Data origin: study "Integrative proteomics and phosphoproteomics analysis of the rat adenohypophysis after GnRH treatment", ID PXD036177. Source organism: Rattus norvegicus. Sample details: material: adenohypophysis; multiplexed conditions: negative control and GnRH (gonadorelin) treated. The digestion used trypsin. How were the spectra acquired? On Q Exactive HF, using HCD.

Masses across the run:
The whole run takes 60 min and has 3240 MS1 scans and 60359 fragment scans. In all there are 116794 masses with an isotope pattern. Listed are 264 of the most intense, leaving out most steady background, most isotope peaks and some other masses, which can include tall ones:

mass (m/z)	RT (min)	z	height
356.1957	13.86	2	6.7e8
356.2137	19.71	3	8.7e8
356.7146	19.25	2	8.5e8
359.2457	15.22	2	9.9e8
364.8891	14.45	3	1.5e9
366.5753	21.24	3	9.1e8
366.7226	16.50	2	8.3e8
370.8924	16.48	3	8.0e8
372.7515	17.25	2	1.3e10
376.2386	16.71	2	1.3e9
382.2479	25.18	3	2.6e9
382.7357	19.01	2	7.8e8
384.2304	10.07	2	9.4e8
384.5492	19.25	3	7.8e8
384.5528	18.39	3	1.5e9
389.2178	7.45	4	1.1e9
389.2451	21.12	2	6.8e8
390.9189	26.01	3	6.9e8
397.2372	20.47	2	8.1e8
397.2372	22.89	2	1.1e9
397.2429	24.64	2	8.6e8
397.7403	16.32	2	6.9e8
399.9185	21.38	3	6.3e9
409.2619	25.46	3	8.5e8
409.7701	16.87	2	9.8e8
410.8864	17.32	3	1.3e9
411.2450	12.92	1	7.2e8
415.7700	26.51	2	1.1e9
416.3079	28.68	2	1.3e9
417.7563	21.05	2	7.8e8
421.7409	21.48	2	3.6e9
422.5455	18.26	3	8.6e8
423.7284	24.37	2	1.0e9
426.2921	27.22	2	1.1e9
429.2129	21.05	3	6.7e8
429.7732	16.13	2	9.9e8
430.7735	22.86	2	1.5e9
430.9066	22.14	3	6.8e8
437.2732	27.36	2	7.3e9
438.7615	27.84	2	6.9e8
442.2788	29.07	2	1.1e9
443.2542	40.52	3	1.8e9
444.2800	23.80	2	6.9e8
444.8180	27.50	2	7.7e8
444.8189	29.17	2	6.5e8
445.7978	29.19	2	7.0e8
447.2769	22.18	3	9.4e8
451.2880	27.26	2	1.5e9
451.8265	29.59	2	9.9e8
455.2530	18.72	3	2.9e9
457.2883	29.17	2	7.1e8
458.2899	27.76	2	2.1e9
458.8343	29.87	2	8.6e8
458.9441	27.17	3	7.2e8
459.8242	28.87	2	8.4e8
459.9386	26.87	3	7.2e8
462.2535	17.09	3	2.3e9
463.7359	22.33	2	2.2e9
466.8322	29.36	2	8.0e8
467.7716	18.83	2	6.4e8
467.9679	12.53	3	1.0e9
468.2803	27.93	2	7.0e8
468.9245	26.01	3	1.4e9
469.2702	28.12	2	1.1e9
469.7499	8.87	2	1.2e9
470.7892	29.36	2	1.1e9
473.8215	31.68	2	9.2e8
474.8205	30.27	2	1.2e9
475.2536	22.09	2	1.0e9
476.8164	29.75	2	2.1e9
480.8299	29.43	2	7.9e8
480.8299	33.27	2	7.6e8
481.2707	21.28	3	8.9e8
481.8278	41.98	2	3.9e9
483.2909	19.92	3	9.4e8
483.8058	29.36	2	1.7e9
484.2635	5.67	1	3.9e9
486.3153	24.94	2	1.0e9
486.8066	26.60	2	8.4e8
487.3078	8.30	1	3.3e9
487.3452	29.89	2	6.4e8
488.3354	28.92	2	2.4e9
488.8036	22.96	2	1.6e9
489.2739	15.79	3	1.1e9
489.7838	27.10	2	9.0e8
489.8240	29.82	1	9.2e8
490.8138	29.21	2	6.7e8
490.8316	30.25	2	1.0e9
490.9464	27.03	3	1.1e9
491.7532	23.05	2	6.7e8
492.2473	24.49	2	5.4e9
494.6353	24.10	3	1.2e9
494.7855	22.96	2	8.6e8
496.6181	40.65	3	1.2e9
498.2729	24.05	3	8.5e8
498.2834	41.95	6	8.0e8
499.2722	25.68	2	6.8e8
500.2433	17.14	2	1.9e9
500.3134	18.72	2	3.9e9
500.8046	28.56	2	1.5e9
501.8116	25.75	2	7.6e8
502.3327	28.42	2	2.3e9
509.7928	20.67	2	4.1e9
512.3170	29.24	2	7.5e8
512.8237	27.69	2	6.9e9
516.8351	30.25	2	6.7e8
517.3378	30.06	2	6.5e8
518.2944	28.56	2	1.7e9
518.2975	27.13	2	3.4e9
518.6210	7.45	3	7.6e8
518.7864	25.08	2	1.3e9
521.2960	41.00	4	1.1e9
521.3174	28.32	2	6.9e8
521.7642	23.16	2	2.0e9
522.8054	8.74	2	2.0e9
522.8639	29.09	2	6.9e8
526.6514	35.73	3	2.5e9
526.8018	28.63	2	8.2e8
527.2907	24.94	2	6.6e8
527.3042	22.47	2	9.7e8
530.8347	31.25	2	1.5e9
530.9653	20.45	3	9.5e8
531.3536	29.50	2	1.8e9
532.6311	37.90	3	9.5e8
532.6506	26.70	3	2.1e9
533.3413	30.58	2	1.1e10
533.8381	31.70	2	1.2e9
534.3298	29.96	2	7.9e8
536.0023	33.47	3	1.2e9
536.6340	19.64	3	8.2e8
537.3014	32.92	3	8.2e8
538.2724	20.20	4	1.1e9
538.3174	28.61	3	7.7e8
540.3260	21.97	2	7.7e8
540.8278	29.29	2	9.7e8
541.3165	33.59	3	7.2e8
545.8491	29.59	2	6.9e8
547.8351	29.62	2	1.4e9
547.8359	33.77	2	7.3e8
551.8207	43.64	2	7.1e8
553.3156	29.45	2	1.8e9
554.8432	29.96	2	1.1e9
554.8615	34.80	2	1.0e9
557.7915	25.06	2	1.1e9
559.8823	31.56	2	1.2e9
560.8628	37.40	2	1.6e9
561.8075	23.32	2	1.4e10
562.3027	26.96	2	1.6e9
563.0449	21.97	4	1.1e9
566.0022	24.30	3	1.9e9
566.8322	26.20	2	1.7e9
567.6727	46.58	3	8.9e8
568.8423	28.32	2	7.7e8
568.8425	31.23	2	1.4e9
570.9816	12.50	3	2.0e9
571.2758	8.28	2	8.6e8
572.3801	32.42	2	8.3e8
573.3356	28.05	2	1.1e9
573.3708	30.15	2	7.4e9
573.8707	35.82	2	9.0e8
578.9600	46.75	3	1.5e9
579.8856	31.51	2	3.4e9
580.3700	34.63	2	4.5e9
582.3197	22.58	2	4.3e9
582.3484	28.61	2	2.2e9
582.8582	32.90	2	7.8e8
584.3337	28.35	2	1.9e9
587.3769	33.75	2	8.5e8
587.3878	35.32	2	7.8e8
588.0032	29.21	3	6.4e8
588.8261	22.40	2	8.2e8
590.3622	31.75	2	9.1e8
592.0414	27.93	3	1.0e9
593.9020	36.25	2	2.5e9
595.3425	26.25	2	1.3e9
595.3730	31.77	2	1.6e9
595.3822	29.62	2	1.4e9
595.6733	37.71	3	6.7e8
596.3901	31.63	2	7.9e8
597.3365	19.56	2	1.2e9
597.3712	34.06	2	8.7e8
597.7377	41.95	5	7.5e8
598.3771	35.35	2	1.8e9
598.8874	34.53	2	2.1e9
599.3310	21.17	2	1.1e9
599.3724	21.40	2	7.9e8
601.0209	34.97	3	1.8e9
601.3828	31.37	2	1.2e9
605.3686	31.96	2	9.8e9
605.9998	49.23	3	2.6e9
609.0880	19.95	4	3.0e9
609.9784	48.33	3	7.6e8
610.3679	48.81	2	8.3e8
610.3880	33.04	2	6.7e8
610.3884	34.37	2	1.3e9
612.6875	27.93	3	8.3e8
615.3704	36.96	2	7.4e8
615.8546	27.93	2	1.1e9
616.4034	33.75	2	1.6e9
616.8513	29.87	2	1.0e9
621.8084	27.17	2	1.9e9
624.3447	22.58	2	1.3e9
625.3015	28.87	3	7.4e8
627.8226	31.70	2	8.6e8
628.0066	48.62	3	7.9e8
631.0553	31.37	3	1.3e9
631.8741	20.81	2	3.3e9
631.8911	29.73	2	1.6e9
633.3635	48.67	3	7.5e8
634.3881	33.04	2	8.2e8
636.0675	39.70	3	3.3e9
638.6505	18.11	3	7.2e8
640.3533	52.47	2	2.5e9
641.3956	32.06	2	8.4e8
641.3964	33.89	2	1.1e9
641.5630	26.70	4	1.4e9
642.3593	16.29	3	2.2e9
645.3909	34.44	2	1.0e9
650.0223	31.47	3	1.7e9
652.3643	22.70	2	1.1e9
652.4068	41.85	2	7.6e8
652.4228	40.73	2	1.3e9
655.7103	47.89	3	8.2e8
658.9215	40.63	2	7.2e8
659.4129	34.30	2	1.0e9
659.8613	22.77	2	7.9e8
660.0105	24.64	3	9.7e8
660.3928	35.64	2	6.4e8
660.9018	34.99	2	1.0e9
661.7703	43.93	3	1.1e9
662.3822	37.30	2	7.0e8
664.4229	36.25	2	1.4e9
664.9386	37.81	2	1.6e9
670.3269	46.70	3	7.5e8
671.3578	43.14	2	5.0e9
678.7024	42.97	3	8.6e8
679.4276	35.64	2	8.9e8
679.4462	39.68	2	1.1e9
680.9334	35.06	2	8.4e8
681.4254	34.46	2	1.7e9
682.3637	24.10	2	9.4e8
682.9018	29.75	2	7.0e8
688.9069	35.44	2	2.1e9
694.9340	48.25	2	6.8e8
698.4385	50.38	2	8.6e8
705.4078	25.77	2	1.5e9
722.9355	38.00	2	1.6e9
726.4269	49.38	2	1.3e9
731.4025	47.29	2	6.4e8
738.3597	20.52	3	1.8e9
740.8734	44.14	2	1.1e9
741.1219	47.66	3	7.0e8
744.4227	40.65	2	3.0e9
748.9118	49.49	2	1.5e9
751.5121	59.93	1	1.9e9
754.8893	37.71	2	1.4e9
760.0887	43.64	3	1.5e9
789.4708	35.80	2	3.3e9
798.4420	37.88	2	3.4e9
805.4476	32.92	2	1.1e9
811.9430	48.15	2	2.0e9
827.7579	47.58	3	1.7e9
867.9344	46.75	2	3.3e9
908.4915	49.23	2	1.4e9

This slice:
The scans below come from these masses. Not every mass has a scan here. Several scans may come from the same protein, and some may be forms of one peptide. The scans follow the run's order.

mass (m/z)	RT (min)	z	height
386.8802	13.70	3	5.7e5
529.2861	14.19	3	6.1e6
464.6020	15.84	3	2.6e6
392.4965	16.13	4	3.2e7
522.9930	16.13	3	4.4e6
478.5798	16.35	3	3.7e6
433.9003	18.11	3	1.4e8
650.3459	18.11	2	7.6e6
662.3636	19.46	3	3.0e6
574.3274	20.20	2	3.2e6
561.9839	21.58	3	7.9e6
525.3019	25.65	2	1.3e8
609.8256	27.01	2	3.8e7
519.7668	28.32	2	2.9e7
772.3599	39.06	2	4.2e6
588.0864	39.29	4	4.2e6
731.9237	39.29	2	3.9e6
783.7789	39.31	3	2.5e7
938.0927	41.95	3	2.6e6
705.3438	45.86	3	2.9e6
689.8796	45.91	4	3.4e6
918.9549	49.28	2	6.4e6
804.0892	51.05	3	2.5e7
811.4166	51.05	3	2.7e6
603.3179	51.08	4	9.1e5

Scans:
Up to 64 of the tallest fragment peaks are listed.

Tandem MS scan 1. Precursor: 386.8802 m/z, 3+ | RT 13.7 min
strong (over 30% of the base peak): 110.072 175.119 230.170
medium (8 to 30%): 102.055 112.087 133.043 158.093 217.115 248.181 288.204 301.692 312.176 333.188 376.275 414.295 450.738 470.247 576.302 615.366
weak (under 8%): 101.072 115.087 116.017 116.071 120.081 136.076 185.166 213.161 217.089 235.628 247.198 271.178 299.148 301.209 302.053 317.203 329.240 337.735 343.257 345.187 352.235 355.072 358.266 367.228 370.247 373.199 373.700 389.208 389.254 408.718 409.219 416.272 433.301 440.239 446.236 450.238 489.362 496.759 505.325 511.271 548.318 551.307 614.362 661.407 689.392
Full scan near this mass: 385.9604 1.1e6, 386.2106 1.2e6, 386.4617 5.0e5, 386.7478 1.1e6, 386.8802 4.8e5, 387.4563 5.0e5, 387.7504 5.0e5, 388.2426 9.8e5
Possible peptides:
1. [TMT6plex]-VSC[Carbamidomethyl]LHASR 99%
Protein: Dynein 2 intermediate chain 1 (Dync2i1, A0A0G2K1X3)
Peak annotations: y1+ +R = 175.119, y3+ +AS = 333.188, y4+ +H = 470.247, y4++ = 235.628, b1+ +[TMT6plex]-V = 329.240, b2+ +S = 416.272, b3+ +C[Carbamidomethyl] = 576.302, b4+ +L = 689.392, y1-NH3+ = 158.093, b6-H2O++ = 440.239, int(LHAS) = 409.219, Imm-H = 110.072, Imm-R-NH3 = 112.087, Imm-C(cam) = 133.043, whole tag = 230.170

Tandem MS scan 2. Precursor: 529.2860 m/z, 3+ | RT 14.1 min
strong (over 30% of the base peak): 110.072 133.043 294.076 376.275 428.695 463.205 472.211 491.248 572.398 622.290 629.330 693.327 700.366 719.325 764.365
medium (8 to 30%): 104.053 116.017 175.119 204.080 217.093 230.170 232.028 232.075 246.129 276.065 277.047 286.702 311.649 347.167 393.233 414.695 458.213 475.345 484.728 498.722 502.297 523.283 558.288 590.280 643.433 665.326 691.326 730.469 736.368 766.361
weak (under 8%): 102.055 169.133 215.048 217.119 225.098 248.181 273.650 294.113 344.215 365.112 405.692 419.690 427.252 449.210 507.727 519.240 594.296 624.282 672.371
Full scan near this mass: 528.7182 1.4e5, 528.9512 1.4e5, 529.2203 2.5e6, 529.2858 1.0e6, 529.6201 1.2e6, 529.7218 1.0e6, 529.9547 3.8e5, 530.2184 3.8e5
Possible peptides:
1. [TMT6plex]-EC[Carbamidomethyl]AEHSAPVK[TMT6plex] 99%
Protein: Sialin (Slc17a5, Q5Q0U0)
Peak annotations: y1+ +K[TMT6plex] = 376.275, y2+ +V = 475.345, y3+ +P = 572.398, y3++ = 286.702, y4+ +A = 643.433, y5+ +S = 730.469, b2+ +[TMT6plex]-EC[Carbamidomethyl] = 519.240, b3+ +A = 590.280, b4+ +E = 719.325, b5++ +H = 428.695, b6++ +S = 472.211, b7++ +A = 507.727, b5-H2O++ = 419.690, b6-H2O++ = 463.205, b7-H2O++ = 498.722, a2+ = 491.248, a4+ = 691.326, prec-H2O+++ = 523.283, int(C[Carbamidomethyl]A-CO) = 204.080, int(HS) = 225.098, int(C[Carbamidomethyl]A) = 232.075, Imm-E = 102.055, Imm-H = 110.072, Imm-C(cam) = 133.043, whole tag = 230.170

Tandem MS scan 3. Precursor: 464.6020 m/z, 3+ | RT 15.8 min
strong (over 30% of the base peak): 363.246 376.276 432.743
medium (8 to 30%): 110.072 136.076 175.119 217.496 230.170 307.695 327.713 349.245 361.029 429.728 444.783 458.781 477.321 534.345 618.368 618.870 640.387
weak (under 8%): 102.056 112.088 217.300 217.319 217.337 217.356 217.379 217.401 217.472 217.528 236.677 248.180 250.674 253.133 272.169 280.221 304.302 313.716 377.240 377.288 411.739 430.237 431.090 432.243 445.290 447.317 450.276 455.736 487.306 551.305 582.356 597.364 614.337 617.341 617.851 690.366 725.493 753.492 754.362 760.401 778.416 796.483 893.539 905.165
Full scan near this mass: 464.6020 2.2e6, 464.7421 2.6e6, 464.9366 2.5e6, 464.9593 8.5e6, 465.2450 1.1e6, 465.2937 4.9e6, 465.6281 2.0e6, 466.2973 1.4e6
Possible peptides:
1. [TMT6plex]-RLDEDSAK[TMT6plex] 55%
Protein: Liprin-alpha-3 (Ppfia3, Q91Z79), if the peptide is right
Peak annotations: y1+ +K[TMT6plex] = 376.276, y2+ +A = 447.317, y3+ +S = 534.345, y5+ +ED = 778.416, b3++ +[TMT6plex]-RLD = 307.695, b5++ +ED = 429.728, y5-H2O+ = 760.401, Imm-E = 102.056, Imm-R-NH3 = 112.088, whole tag = 230.170

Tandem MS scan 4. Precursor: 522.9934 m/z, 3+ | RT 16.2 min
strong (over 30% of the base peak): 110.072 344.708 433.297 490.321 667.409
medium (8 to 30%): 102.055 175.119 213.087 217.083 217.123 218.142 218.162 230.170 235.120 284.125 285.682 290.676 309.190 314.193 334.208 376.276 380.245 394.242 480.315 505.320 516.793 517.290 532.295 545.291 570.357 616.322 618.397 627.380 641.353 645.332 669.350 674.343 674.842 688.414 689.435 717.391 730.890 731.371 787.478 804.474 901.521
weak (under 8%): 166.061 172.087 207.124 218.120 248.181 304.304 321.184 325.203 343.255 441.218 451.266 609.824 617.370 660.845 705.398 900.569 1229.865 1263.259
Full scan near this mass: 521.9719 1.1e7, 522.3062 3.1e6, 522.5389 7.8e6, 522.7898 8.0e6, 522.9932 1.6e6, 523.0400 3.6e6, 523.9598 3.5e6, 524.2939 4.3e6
Possible peptides:
1. [TMT6plex]-LHHAVIPHGK[TMT6plex] 99%
Protein: NADH dehydrogenase [ubiquinone] 1 alpha subcomplex subunit 9, mitochondrial (Ndufa9, Q5BK63)
Peak annotations: y1+ +K[TMT6plex] = 376.276, y2+ +G = 433.297, y3+ +H = 570.357, y3++ = 285.682, y4+ +P = 667.409, y4++ = 334.208, b1+ +[TMT6plex]-L = 343.255, b2+ +H = 480.315, b3+ +H = 617.370, b3++ = 309.190, b4+ +A = 688.414, b4++ = 344.708, b5+ +V = 787.478, b5++ = 394.242, b6+ +I = 900.569, int(PH-CO) = 207.124, int(PH) = 235.120, Imm-H = 110.072, whole tag = 230.170

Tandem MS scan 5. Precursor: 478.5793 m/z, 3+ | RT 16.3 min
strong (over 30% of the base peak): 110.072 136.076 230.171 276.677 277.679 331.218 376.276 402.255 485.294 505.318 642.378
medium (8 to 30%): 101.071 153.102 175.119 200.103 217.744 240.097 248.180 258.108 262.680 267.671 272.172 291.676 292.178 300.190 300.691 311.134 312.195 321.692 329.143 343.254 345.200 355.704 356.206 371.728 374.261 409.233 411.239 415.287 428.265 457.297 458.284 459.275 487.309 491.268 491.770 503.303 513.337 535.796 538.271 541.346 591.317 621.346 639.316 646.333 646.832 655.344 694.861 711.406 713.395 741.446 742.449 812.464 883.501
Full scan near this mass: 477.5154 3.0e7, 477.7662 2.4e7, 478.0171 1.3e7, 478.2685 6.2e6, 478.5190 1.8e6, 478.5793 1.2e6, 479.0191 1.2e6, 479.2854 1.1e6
Possible peptides:
1. [TMT6plex]-DLYSSTEHPR 99%
Protein: Dynein 2 intermediate chain 1 (Dync2i1, A0A0G2K1X3)
Peak annotations: y1+ +R = 175.119, y2+ +P = 272.172, y3+ +H = 409.233, y4+ +E = 538.271, y5+ +T = 639.316, b1+ +[TMT6plex]-D = 345.200, b2+ +L = 458.284, b3+ +Y = 621.346, Imm-H = 110.072, Imm-Y = 136.076, whole tag = 230.171

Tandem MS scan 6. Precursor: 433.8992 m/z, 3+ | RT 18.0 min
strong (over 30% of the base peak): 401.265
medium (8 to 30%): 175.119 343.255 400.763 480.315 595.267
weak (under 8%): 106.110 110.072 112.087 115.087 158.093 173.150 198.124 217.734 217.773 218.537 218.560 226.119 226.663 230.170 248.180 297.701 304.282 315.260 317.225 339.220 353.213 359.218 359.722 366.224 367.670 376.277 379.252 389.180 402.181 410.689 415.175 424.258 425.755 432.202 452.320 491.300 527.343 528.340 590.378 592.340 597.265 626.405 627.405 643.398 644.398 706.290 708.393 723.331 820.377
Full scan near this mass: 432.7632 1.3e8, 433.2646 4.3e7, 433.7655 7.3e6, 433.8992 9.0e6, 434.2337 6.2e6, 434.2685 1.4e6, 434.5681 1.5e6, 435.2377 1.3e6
Possible peptides:
1. [TMT6plex]-LHPQYPC[Carbamidomethyl]R 99%
Protein: Regulated endocrine-specific protein 18 (Resp18, P47940)
Peak annotations: y1+ +R = 175.119, y3+ +PC[Carbamidomethyl] = 432.202, y4+ +Y = 595.267, y5+ +Q = 723.331, y6+ +P = 820.377, y6++ = 410.689, b1+ +[TMT6plex]-L = 343.255, b2+ +H = 480.315, b4++ +PQ = 353.213, y1-NH3+ = 158.093, y3-NH3+ = 415.175, y6-NH3++ = 402.181, a1+ = 315.260, a2+ = 452.320, int(PQY) = 389.180, Imm-H = 110.072, Imm-R-NH3 = 112.087, whole tag = 230.170

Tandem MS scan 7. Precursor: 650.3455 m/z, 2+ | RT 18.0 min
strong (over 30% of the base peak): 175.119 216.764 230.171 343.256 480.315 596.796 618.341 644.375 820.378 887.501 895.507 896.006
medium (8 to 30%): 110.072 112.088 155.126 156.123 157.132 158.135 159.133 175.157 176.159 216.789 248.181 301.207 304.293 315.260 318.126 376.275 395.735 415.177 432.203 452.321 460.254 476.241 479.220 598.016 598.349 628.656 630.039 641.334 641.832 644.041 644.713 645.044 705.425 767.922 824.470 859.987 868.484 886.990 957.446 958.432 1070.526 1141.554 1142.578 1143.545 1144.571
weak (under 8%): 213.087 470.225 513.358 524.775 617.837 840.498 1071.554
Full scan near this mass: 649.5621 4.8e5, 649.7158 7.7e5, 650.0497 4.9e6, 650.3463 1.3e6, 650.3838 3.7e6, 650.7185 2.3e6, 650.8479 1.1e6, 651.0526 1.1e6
The same neutral mass as scan 6, at another charge and at about the same time. The peaks in common include that scan's b1+, b2+, y1+, y3+ and y6+.
Possible peptides:
1. [TMT6plex]-LHPQYPC[Carbamidomethyl]R 95%
Protein: Regulated endocrine-specific protein 18 (Resp18, P47940)
Peak annotations: y1+ +R = 175.119, y3+ +PC[Carbamidomethyl] = 432.203, y6+ +PQY = 820.378, y7+ +H = 957.446, y7++ = 479.220, b1+ +[TMT6plex]-L = 343.256, b2+ +H = 480.315, b4+ +PQ = 705.425, b5+ +Y = 868.484, y2-NH3+ = 318.126, y3-NH3+ = 415.177, a1+ = 315.260, a2+ = 452.321, a5+ = 840.498, prec-NH3++ = 641.832, Imm-H = 110.072, Imm-R-NH3 = 112.088, whole tag = 230.171

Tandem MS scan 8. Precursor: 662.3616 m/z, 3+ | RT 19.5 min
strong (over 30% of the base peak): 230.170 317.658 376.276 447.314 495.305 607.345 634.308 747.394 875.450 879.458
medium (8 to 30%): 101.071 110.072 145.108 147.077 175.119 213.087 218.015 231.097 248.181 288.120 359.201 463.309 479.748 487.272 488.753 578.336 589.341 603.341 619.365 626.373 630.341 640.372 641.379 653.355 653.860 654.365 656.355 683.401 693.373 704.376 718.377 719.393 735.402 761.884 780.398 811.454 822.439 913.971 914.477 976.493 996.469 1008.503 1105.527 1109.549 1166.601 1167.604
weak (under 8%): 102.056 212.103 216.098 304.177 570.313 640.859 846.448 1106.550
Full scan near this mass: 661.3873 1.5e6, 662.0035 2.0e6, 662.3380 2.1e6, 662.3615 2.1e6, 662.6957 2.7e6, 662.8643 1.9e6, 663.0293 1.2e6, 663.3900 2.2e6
Possible peptides:
1. [TMT6plex]-K[TMT6plex]SLSDSESDDSK[TMT6plex] 99%
Protein: Chromobox 3 (Cbx3, Q5RJK5)
Peak annotations: y1+ +K[TMT6plex] = 376.276, y2+ +S = 463.309, y3+ +D = 578.336, y4+ +D = 693.373, y5+ +S = 780.398, y7+ +SE = 996.469, b5++ = 495.305, b7++ +SE = 603.341, b9++ +SD = 704.376, b10++ +D = 761.884, prec-H2O+++ = 656.355, Imm-E = 102.056, whole tag = 230.170
Probably mixed in: [TMT6plex]-QEM[Oxidation]LQTEGSQC[Carbamidomethyl]AK[TMT6plex]/3 at m/z 662.00, with y2+ = 447.314, b2+ = 487.272, y3+ = 607.345, b3+ = 634.308, y4+ = 735.402, b4+ = 747.394, y5+ = 822.439, b5+ = 875.450, y6+ = 879.458, b6+ = 976.493, y7+ = 1008.503, y8+ = 1109.549

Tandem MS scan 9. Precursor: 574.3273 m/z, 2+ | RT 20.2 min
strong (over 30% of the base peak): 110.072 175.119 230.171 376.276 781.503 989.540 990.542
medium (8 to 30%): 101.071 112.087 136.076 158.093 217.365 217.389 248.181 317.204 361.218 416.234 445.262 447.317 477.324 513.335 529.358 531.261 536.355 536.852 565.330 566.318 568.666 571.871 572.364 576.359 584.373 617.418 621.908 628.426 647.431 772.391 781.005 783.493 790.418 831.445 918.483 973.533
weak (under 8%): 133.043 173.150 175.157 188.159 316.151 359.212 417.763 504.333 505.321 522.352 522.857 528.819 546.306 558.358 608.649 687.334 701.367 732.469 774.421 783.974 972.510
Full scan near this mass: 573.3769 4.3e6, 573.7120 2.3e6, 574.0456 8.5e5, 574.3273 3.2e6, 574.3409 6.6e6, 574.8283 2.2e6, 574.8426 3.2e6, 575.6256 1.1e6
Possible peptides:
1. [TMT6plex]-SVIVC[Carbamidomethyl]QGR 85%
Protein: Zinc finger and BTB domain containing 21 (Zbtb21, A0A8I5ZPL5)
Peak annotations: y1+ +R = 175.119, y7+ = 831.445, y7++ = 416.234, b1+ +[TMT6plex]-S = 317.204, b3+ +VI = 529.358, b4+ +V = 628.426, b7+ +C[Carbamidomethyl]QG = 973.533, y1-NH3+ = 158.093, prec-H2O++ = 565.330, Imm-Q = 101.071, Imm-R-NH3 = 112.087, Imm-C(cam) = 133.043, whole tag = 230.171

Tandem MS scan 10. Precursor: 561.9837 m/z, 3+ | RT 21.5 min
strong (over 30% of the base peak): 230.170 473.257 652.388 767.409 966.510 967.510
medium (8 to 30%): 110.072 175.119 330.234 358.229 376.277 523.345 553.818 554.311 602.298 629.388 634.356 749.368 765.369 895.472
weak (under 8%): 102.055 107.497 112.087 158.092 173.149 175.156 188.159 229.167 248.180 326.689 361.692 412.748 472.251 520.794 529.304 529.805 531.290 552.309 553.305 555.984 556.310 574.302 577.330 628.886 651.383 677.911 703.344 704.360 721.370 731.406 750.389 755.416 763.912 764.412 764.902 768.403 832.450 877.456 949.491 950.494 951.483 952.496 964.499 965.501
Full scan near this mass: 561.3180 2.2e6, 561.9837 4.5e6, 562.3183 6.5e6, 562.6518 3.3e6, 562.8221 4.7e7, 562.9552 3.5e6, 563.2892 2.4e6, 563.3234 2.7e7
Possible peptides:
1. [TMT6plex]-RHESLTSLNLER 90%
Protein: Protein FAM162A (Fam162a, Q4QQV3)
Peak annotations: y1+ +R = 175.119, y4+ +NLE = 531.290, y6+ +SL = 731.406, y7+ +T = 832.450, b3++ +[TMT6plex]-RHE = 326.689, b7++ = 520.794, b8++ +L = 577.330, b9++ +N = 634.356, b11++ +LE = 755.416, y1-NH3+ = 158.092, b4-NH3++ = 361.692, prec-H2O+++ = 555.984, prec-NH3+++ = 556.310, Imm-E = 102.055, Imm-H = 110.072, Imm-R-NH3 = 112.087, whole tag = 230.170

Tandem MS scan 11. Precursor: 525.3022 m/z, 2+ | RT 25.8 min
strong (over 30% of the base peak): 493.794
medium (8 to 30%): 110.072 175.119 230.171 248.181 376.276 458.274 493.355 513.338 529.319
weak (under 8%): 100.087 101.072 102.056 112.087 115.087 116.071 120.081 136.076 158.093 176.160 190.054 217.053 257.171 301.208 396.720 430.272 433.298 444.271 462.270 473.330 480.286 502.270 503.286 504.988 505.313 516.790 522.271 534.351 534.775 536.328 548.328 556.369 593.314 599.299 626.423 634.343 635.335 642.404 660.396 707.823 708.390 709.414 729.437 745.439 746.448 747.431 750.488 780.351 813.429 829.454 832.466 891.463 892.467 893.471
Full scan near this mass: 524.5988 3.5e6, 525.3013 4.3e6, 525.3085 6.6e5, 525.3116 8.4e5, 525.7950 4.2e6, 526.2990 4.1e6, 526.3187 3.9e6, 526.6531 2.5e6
Possible peptides:
1. [TMT6plex]-VSSMLQR 65%
2. [TMT6plex]-GLM[Oxidation]ISQR 5%
More than one peptide fits the precursor and some of the fragments.
Protein: Calcineurin-binding protein cabin-1 (Cabin1, O88480), if the peptide is right
Peak annotations (top candidate): y1+ +R = 175.119, b4+ = 634.343, b5+ +L = 747.431, y1-NH3+ = 158.093, prec-NH3++ = 516.790, Imm-Q = 101.072, Imm-R-NH3 = 112.087, whole tag = 230.171

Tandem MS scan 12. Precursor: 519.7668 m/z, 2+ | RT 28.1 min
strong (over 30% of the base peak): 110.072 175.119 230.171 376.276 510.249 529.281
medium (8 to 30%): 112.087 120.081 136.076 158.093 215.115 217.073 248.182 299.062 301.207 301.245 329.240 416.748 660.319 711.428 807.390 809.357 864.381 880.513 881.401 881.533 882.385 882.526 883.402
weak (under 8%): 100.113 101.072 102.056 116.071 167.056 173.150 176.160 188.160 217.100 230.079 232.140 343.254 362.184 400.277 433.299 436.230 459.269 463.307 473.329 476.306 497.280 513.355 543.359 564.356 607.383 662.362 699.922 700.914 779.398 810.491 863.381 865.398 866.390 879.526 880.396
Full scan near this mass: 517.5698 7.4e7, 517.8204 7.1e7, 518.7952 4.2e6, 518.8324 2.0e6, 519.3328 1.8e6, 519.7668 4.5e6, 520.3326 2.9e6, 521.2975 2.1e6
Possible peptides:
1. [TMT6plex]-PSDMFGR 90%
Protein: NADH dehydrogenase [ubiquinone] 1 alpha subcomplex subunit 9, mitochondrial (Ndufa9, Q5BK63)
Peak annotations: y1+ +R = 175.119, y2+ +G = 232.140, y4+ +MF = 510.249, b3+ +[TMT6plex]-PSD = 529.281, b4+ +M = 660.319, b5+ +F = 807.390, y1-NH3+ = 158.093, y2-NH3+ = 215.115, y3-NH3+ = 362.184, a5+ = 779.398, Imm-R-NH3 = 112.087, Imm-F = 120.081, whole tag = 230.171

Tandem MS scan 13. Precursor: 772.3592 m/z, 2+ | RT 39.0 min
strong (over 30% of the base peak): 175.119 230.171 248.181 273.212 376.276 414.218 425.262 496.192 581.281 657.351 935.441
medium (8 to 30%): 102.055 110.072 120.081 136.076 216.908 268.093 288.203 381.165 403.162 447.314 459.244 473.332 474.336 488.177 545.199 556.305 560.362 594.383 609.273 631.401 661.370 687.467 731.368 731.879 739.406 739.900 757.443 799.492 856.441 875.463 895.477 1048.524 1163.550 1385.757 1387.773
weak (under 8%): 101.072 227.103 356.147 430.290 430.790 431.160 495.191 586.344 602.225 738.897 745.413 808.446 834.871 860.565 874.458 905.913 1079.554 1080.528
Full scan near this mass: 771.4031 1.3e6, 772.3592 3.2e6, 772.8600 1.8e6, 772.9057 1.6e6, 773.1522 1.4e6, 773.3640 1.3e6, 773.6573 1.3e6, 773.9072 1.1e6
Possible peptides:
1. [TMT6plex]-C[Trioxidation]DIYDTMHLR 90%
Protein: NADH dehydrogenase [ubiquinone] 1 alpha subcomplex subunit 9, mitochondrial (Ndufa9, Q5BK63)
Peak annotations: y1+ +R = 175.119, y2+ +L = 288.203, y3+ +H = 425.262, y4+ +M = 556.305, y5+ +T = 657.351, y7+ +YD = 935.441, y8+ +I = 1048.524, y9+ +D = 1163.550, b1+ +[TMT6plex]-C[Trioxidation] = 381.165, b2+ +D = 496.192, b3+ +I = 609.273, a3+ = 581.281, Imm-H = 110.072, Imm-Y = 136.076, whole tag = 230.171

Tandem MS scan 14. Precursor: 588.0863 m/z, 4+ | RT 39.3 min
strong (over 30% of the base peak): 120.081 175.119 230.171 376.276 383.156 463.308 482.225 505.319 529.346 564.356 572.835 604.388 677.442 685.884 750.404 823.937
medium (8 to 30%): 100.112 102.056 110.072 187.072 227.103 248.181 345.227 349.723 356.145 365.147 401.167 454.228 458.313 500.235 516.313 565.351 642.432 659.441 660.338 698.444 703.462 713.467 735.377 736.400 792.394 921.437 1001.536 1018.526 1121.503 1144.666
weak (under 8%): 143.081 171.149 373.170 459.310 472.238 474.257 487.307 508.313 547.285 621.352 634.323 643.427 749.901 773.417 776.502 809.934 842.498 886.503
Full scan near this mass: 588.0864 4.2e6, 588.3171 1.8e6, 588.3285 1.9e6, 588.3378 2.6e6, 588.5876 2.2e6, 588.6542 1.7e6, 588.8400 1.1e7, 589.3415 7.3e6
Possible peptides:
1. [TMT6plex]-K[TMT6plex]VEEAEPEEFVVEK[TMT6plex] 99%
Protein: Chromobox 3 (Cbx3, Q5RJK5)
Peak annotations: y1+ +K[TMT6plex] = 376.276, y2+ +E = 505.319, y3+ +V = 604.388, y4+ +V = 703.462, b5++ = 508.313, b6+ +E = 1144.666, b6++ = 572.835, b8++ +PE = 685.884, b9++ +E = 750.404, b10++ +F = 823.937, y2-H2O+ = 487.307, int(EPE) = 356.145, Imm-E = 102.056, Imm-F = 120.081, whole tag = 230.171
Probably mixed in: [TMT6plex]-ETSSTGEEALALAVR/3 at m/z 588.32, with y1+ = 175.119, y3+ = 345.227, y5+ = 529.346, b4+ = 634.323, y6+ = 642.432, y7+ = 713.467, b5+ = 735.377, b6+ = 792.394, b7+ = 921.437

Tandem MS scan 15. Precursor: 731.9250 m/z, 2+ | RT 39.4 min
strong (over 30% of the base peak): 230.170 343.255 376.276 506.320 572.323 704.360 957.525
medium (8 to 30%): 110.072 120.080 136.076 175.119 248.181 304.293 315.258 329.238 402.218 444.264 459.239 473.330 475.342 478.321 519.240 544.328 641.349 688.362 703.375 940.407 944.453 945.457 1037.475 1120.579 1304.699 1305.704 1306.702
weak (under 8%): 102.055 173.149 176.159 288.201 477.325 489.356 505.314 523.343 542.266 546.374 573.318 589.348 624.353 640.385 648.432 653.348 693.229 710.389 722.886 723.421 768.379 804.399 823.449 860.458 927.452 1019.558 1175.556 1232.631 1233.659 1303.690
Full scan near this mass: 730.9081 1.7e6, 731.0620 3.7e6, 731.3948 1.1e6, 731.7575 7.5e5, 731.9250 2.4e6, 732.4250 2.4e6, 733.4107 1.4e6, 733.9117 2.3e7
Possible peptides:
1. [TMT6plex]-LYPGYYTK[TMT6plex] 99%
Protein: Procollagen-lysine,2-oxoglutarate 5-dioxygenase 1 (Plod1, Q63321)
Peak annotations: y1+ +K[TMT6plex] = 376.276, y2+ +T = 477.325, y3+ +Y = 640.385, y5+ +GY = 860.458, y6+ +P = 957.525, y7+ +Y = 1120.579, b1+ +[TMT6plex]-L = 343.255, b2+ +Y = 506.320, b5+ +PGY = 823.449, a1+ = 315.258, a2+ = 478.321, prec-NH3++ = 723.421, Imm-Y = 136.076, whole tag = 230.170

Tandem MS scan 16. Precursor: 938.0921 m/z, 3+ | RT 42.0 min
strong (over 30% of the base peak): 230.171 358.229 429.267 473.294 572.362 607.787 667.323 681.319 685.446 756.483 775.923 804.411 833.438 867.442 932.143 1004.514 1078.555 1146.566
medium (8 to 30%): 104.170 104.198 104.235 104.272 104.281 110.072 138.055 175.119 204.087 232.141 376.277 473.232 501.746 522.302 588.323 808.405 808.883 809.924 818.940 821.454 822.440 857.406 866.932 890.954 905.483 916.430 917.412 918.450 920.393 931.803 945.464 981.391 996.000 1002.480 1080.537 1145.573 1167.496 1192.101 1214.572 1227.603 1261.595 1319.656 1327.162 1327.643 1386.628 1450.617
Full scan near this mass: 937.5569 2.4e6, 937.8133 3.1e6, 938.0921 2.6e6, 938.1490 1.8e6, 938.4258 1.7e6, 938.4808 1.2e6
Possible peptides:
1. [TMT6plex]-SYQAEHGPDFPWSVGEDM[Oxidation]SVDGR selected as M+1 90%
Protein: Phosphatidylserine lipase ABHD16A (Abhd16a, Q6MG55)
Peak annotations: y1+ +R = 175.119, y2+ +G = 232.141, y9+ = 981.391, y11+ +SV = 1167.496, y13+ +PW = 1450.617, b5+ = 808.405, b6+ +H = 945.464, b6++ = 473.232, b7+ +G = 1002.480, b7++ = 501.746, b9+ +PD = 1214.572, b9++ = 607.787, b10++ +F = 681.319, y13-CH4SO+ = 1386.628, b13-H2O++ = 857.406, Imm-H = 110.072, whole tag = 230.171

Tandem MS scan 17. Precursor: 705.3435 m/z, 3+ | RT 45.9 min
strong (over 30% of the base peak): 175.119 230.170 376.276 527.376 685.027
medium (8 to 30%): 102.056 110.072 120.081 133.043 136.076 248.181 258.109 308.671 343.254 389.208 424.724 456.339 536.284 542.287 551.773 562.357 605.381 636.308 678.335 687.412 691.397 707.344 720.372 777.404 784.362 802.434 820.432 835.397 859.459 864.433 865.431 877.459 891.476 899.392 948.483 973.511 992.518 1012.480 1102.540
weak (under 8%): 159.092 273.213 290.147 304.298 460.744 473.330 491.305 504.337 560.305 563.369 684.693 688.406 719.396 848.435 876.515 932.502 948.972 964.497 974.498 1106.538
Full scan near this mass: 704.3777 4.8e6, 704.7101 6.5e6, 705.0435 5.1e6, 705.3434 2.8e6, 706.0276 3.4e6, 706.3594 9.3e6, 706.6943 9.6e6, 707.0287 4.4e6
Possible peptides:
1. [TMT6plex]-LLAC[Carbamidomethyl]DGNEIDTM[Oxidation]FVDR 99%
Protein: Phosphatidylserine lipase ABHD16A (Abhd16a, Q6MG55)
Peak annotations: y1+ +R = 175.119, y2+ +D = 290.147, y4+ +FV = 536.284, y6+ +TM[Oxidation] = 784.362, y7+ +D = 899.392, y8+ +I = 1012.480, b1+ +[TMT6plex]-L = 343.254, b2+ +L = 456.339, b3+ +A = 527.376, b4+ +C[Carbamidomethyl] = 687.412, b5+ +D = 802.434, b6+ +G = 859.459, b8+ +NE = 1102.540, y6-CH4SO+ = 720.372, y7-CH4SO+ = 835.397, y8-CH4SO+ = 948.483, Imm-E = 102.056, Imm-F = 120.081, Imm-C(cam) = 133.043, whole tag = 230.170

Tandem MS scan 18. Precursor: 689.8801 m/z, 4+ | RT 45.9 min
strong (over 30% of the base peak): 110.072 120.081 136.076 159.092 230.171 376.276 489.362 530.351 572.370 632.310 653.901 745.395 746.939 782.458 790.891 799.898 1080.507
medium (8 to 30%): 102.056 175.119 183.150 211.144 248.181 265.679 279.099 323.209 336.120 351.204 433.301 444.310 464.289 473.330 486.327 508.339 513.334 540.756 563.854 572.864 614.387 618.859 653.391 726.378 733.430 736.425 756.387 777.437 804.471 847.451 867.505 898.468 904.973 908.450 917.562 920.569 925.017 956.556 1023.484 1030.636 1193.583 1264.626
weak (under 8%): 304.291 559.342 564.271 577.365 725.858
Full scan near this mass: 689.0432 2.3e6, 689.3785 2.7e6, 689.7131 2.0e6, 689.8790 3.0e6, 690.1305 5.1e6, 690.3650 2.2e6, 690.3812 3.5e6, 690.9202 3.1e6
Possible peptides: no reliable match

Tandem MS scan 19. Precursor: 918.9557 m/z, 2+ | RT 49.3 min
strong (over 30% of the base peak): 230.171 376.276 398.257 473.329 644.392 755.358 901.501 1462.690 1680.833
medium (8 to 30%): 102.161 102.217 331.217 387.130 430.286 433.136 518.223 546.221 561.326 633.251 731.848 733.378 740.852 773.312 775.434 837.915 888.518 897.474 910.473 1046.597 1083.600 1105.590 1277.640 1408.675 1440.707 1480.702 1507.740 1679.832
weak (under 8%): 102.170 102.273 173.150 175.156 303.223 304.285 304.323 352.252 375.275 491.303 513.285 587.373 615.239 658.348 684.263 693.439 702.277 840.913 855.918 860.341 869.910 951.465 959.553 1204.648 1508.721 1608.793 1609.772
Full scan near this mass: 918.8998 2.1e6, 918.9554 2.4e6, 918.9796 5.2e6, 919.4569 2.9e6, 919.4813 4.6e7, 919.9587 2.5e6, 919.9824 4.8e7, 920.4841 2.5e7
Possible peptides: unassigned

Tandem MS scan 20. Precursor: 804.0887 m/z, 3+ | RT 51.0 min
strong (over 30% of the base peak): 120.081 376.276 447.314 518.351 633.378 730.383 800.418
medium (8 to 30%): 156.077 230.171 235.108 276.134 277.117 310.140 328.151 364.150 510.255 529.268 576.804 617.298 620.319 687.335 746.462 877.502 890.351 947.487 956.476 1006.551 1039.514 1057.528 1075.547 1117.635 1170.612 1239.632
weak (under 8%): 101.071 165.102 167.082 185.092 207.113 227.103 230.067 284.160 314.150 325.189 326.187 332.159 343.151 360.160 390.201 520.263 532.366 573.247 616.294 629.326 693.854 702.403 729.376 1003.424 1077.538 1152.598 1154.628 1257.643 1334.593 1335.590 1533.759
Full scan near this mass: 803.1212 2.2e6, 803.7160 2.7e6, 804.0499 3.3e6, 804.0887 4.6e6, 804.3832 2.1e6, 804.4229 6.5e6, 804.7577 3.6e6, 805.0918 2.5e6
Possible peptides:
1. [TMT6plex]-EEEIPETISFEMLDAAK[TMT6plex] 99%
Protein: Protein FAM162A (Fam162a, Q4QQV3)
Peak annotations: y1+ +K[TMT6plex] = 376.276, y2+ +A = 447.314, y3+ +A = 518.351, y4+ +D = 633.378, y5+ +L = 746.462, y6+ +M = 877.502, y7+ +E = 1006.551, b3+ +[TMT6plex]-EEE = 617.298, b4+ +I = 730.383, b6+ +PE = 956.476, b7+ +T = 1057.528, b8+ +I = 1170.612, b9+ +S = 1257.643, b11+ +FE = 1533.759, b7-H2O+ = 1039.514, b8-H2O+ = 1152.598, b9-H2O+ = 1239.632, int(SF-CO) = 207.113, int(PE) = 227.103, int(SF) = 235.108, int(FE) = 277.117, int(PET-H2O) = 310.140, int(PET) = 328.151, int(MLD) = 360.160, int(SFE) = 364.150, Imm-F = 120.081, whole tag = 230.171

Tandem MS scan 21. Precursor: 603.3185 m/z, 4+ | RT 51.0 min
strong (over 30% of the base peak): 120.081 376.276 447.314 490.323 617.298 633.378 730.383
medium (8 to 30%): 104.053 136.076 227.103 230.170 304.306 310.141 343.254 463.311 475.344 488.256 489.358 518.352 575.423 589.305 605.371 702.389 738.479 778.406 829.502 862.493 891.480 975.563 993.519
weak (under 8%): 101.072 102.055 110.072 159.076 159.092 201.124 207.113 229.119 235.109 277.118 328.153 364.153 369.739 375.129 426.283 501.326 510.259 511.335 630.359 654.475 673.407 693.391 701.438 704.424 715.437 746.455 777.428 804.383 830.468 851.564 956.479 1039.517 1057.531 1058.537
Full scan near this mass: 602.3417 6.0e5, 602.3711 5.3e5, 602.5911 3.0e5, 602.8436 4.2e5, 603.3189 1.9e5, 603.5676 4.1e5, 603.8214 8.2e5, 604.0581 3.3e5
Same neutral mass as scan 20, in a different charge state and at about the same time. Recurring here: scan 20's b4+, b6+, b7+, y1+, y2+, y3+, y4+ and y5+.
Possible peptides:
1. [TMT6plex]-EEEIPETISFEMLDAAK[TMT6plex] 99%
Protein: Protein FAM162A (Fam162a, Q4QQV3)
Peak annotations: y1+ +K[TMT6plex] = 376.276, y2+ +A = 447.314, y3+ +A = 518.352, y4+ +D = 633.378, y5+ +L = 746.455, b2+ +[TMT6plex]-EE = 488.256, b3+ +E = 617.298, b4+ +I = 730.383, b6+ +PE = 956.479, b7+ +T = 1057.531, y3-NH3+ = 501.326, b7-H2O+ = 1039.517, a3+ = 589.305, a4+ = 702.389, int(IS) = 201.124, int(SF-CO) = 207.113, int(PE) = 227.103, int(LD) = 229.119, int(SF) = 235.109, int(FE) = 277.118, int(PET-H2O) = 310.141, int(PET) = 328.153, int(SFE) = 364.153, Imm-E = 102.055, Imm-M = 104.053, Imm-F = 120.081, whole tag = 230.170, b7+ M+1 = 1058.537

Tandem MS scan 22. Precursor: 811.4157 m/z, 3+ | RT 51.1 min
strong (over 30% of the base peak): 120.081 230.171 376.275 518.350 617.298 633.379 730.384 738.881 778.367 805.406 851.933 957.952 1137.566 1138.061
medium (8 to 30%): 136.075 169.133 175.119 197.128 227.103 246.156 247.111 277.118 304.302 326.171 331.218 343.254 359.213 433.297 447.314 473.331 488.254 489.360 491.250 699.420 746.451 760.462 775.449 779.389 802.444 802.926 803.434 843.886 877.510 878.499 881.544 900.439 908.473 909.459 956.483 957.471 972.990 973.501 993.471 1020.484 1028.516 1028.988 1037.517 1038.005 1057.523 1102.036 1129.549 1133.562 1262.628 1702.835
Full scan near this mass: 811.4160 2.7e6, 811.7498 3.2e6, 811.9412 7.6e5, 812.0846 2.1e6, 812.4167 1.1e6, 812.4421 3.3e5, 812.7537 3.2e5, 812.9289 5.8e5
Relative to scan 21, the neutral mass is about 21.98 Da heavier. Recurring here: scan 21's b4+, b6+, b7+, y1+, y2+, y3+, y4+ and y5+.
Possible peptides:
1. [TMT6plex]-EEEIPETISFEMLDAAK[TMT6plex], carrying a sodium ion in place of a proton (+21.982 Da) at an undetermined site 90%
Protein: Protein FAM162A (Fam162a, Q4QQV3)
Peak annotations: y1+ +K[TMT6plex] = 376.275, y2+ +A = 447.314, y3+ +A = 518.350, y4+ +D = 633.379, y5+ +L = 746.451, y6+ +M = 877.510, y7+ +E[Cation:Na] = 1028.516, y9+ +SF = 1262.628, y11++ +TI = 738.881, y13+ +PE = 1702.835, y13++ = 851.933, y14++ +I = 908.473, y15++ +E = 972.990, y16++ +E = 1037.517, b1+ +[TMT6plex]-E = 359.213, b2+ +E = 488.254, b3+ +E = 617.298, b4+ +I = 730.384, b6+ +PE = 956.483, b7+ +T = 1057.523, y16-NH3++ = 1028.988, a1+ = 331.218, prec-H2O+++ = 805.406, int(PE) = 227.103, Imm-F = 120.081, whole tag = 230.171

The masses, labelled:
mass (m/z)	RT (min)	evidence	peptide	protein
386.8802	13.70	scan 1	[TMT6plex]-VSC[Carbamidomethyl]LHASR	Dync2i1
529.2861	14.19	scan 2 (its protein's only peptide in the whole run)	[TMT6plex]-EC[Carbamidomethyl]AEHSAPVK[TMT6plex]	Slc17a5 (rests on one peptide)
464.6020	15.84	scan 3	[TMT6plex]-RLDEDSAK[TMT6plex] (uncertain)	Ppfia3, if the peptide is right
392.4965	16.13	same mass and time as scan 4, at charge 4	[TMT6plex]-LHHAVIPHGK[TMT6plex]	Ndufa9
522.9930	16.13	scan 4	[TMT6plex]-LHHAVIPHGK[TMT6plex]	Ndufa9
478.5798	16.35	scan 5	[TMT6plex]-DLYSSTEHPR	Dync2i1
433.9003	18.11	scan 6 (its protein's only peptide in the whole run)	[TMT6plex]-LHPQYPC[Carbamidomethyl]R	Resp18 (rests on one peptide)
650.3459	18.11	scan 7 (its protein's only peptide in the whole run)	[TMT6plex]-LHPQYPC[Carbamidomethyl]R	Resp18 (rests on one peptide)
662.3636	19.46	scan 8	[TMT6plex]-K[TMT6plex]SLSDSESDDSK[TMT6plex]	Cbx3
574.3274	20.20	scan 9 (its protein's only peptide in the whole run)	[TMT6plex]-SVIVC[Carbamidomethyl]QGR	Zbtb21 (rests on one peptide)
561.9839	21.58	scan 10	[TMT6plex]-RHESLTSLNLER	Fam162a
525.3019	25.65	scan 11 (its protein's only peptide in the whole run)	[TMT6plex]-VSSMLQR (uncertain)	Cabin1, if the peptide is right (rests on one peptide)
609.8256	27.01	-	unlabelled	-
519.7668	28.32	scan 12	[TMT6plex]-PSDMFGR	Ndufa9
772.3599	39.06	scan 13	[TMT6plex]-C[Trioxidation]DIYDTMHLR	Ndufa9
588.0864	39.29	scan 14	[TMT6plex]-K[TMT6plex]VEEAEPEEFVVEK[TMT6plex]	Cbx3
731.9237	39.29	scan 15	[TMT6plex]-LYPGYYTK[TMT6plex]	Plod1
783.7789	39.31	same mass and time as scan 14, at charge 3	[TMT6plex]-K[TMT6plex]VEEAEPEEFVVEK[TMT6plex]	Cbx3
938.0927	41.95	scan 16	[TMT6plex]-SYQAEHGPDFPWSVGEDM[Oxidation]SVDGR selected as M+1	Abhd16a
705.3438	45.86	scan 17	[TMT6plex]-LLAC[Carbamidomethyl]DGNEIDTM[Oxidation]FVDR	Abhd16a
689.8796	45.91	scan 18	unlabelled	-
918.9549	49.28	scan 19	unlabelled	-
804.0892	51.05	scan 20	[TMT6plex]-EEEIPETISFEMLDAAK[TMT6plex]	Fam162a
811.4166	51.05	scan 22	[TMT6plex]-EEEIPETISFEMLDAAK[TMT6plex] plus a sodium ion in place of a proton (+21.982 Da), site not determined	Fam162a
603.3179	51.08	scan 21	[TMT6plex]-EEEIPETISFEMLDAAK[TMT6plex]	Fam162a

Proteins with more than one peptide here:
- Scans 1 and 5: 2 peptides of Dynein 2 intermediate chain 1 (Dync2i1, A0A0G2K1X3). These scans cover residues 108-117 and 625-632 of its 1037 residues.
- Scans 4, 12 and 13: 3 peptides of NADH dehydrogenase [ubiquinone] 1 alpha subcomplex subunit 9, mitochondrial (Ndufa9, Q5BK63). These scans cover residues 36-45, 86-95 and 203-209 of its 377 residues.
- Scans 8 and 14: 2 peptides of Chromobox 3 (Cbx3, Q5RJK5). These scans cover residues 21-34 and 92-103 of its 183 residues.
- Scans 10, 20, 21 and 22: 2 peptides of Protein FAM162A (Fam162a, Q4QQV3). These scans cover residues 81-97 and 129-140 of its 155 residues.
- Scans 16 and 17: 2 peptides of Phosphatidylserine lipase ABHD16A (Abhd16a, Q6MG55). These scans cover residues 255-270 and 502-524 of its 558 residues.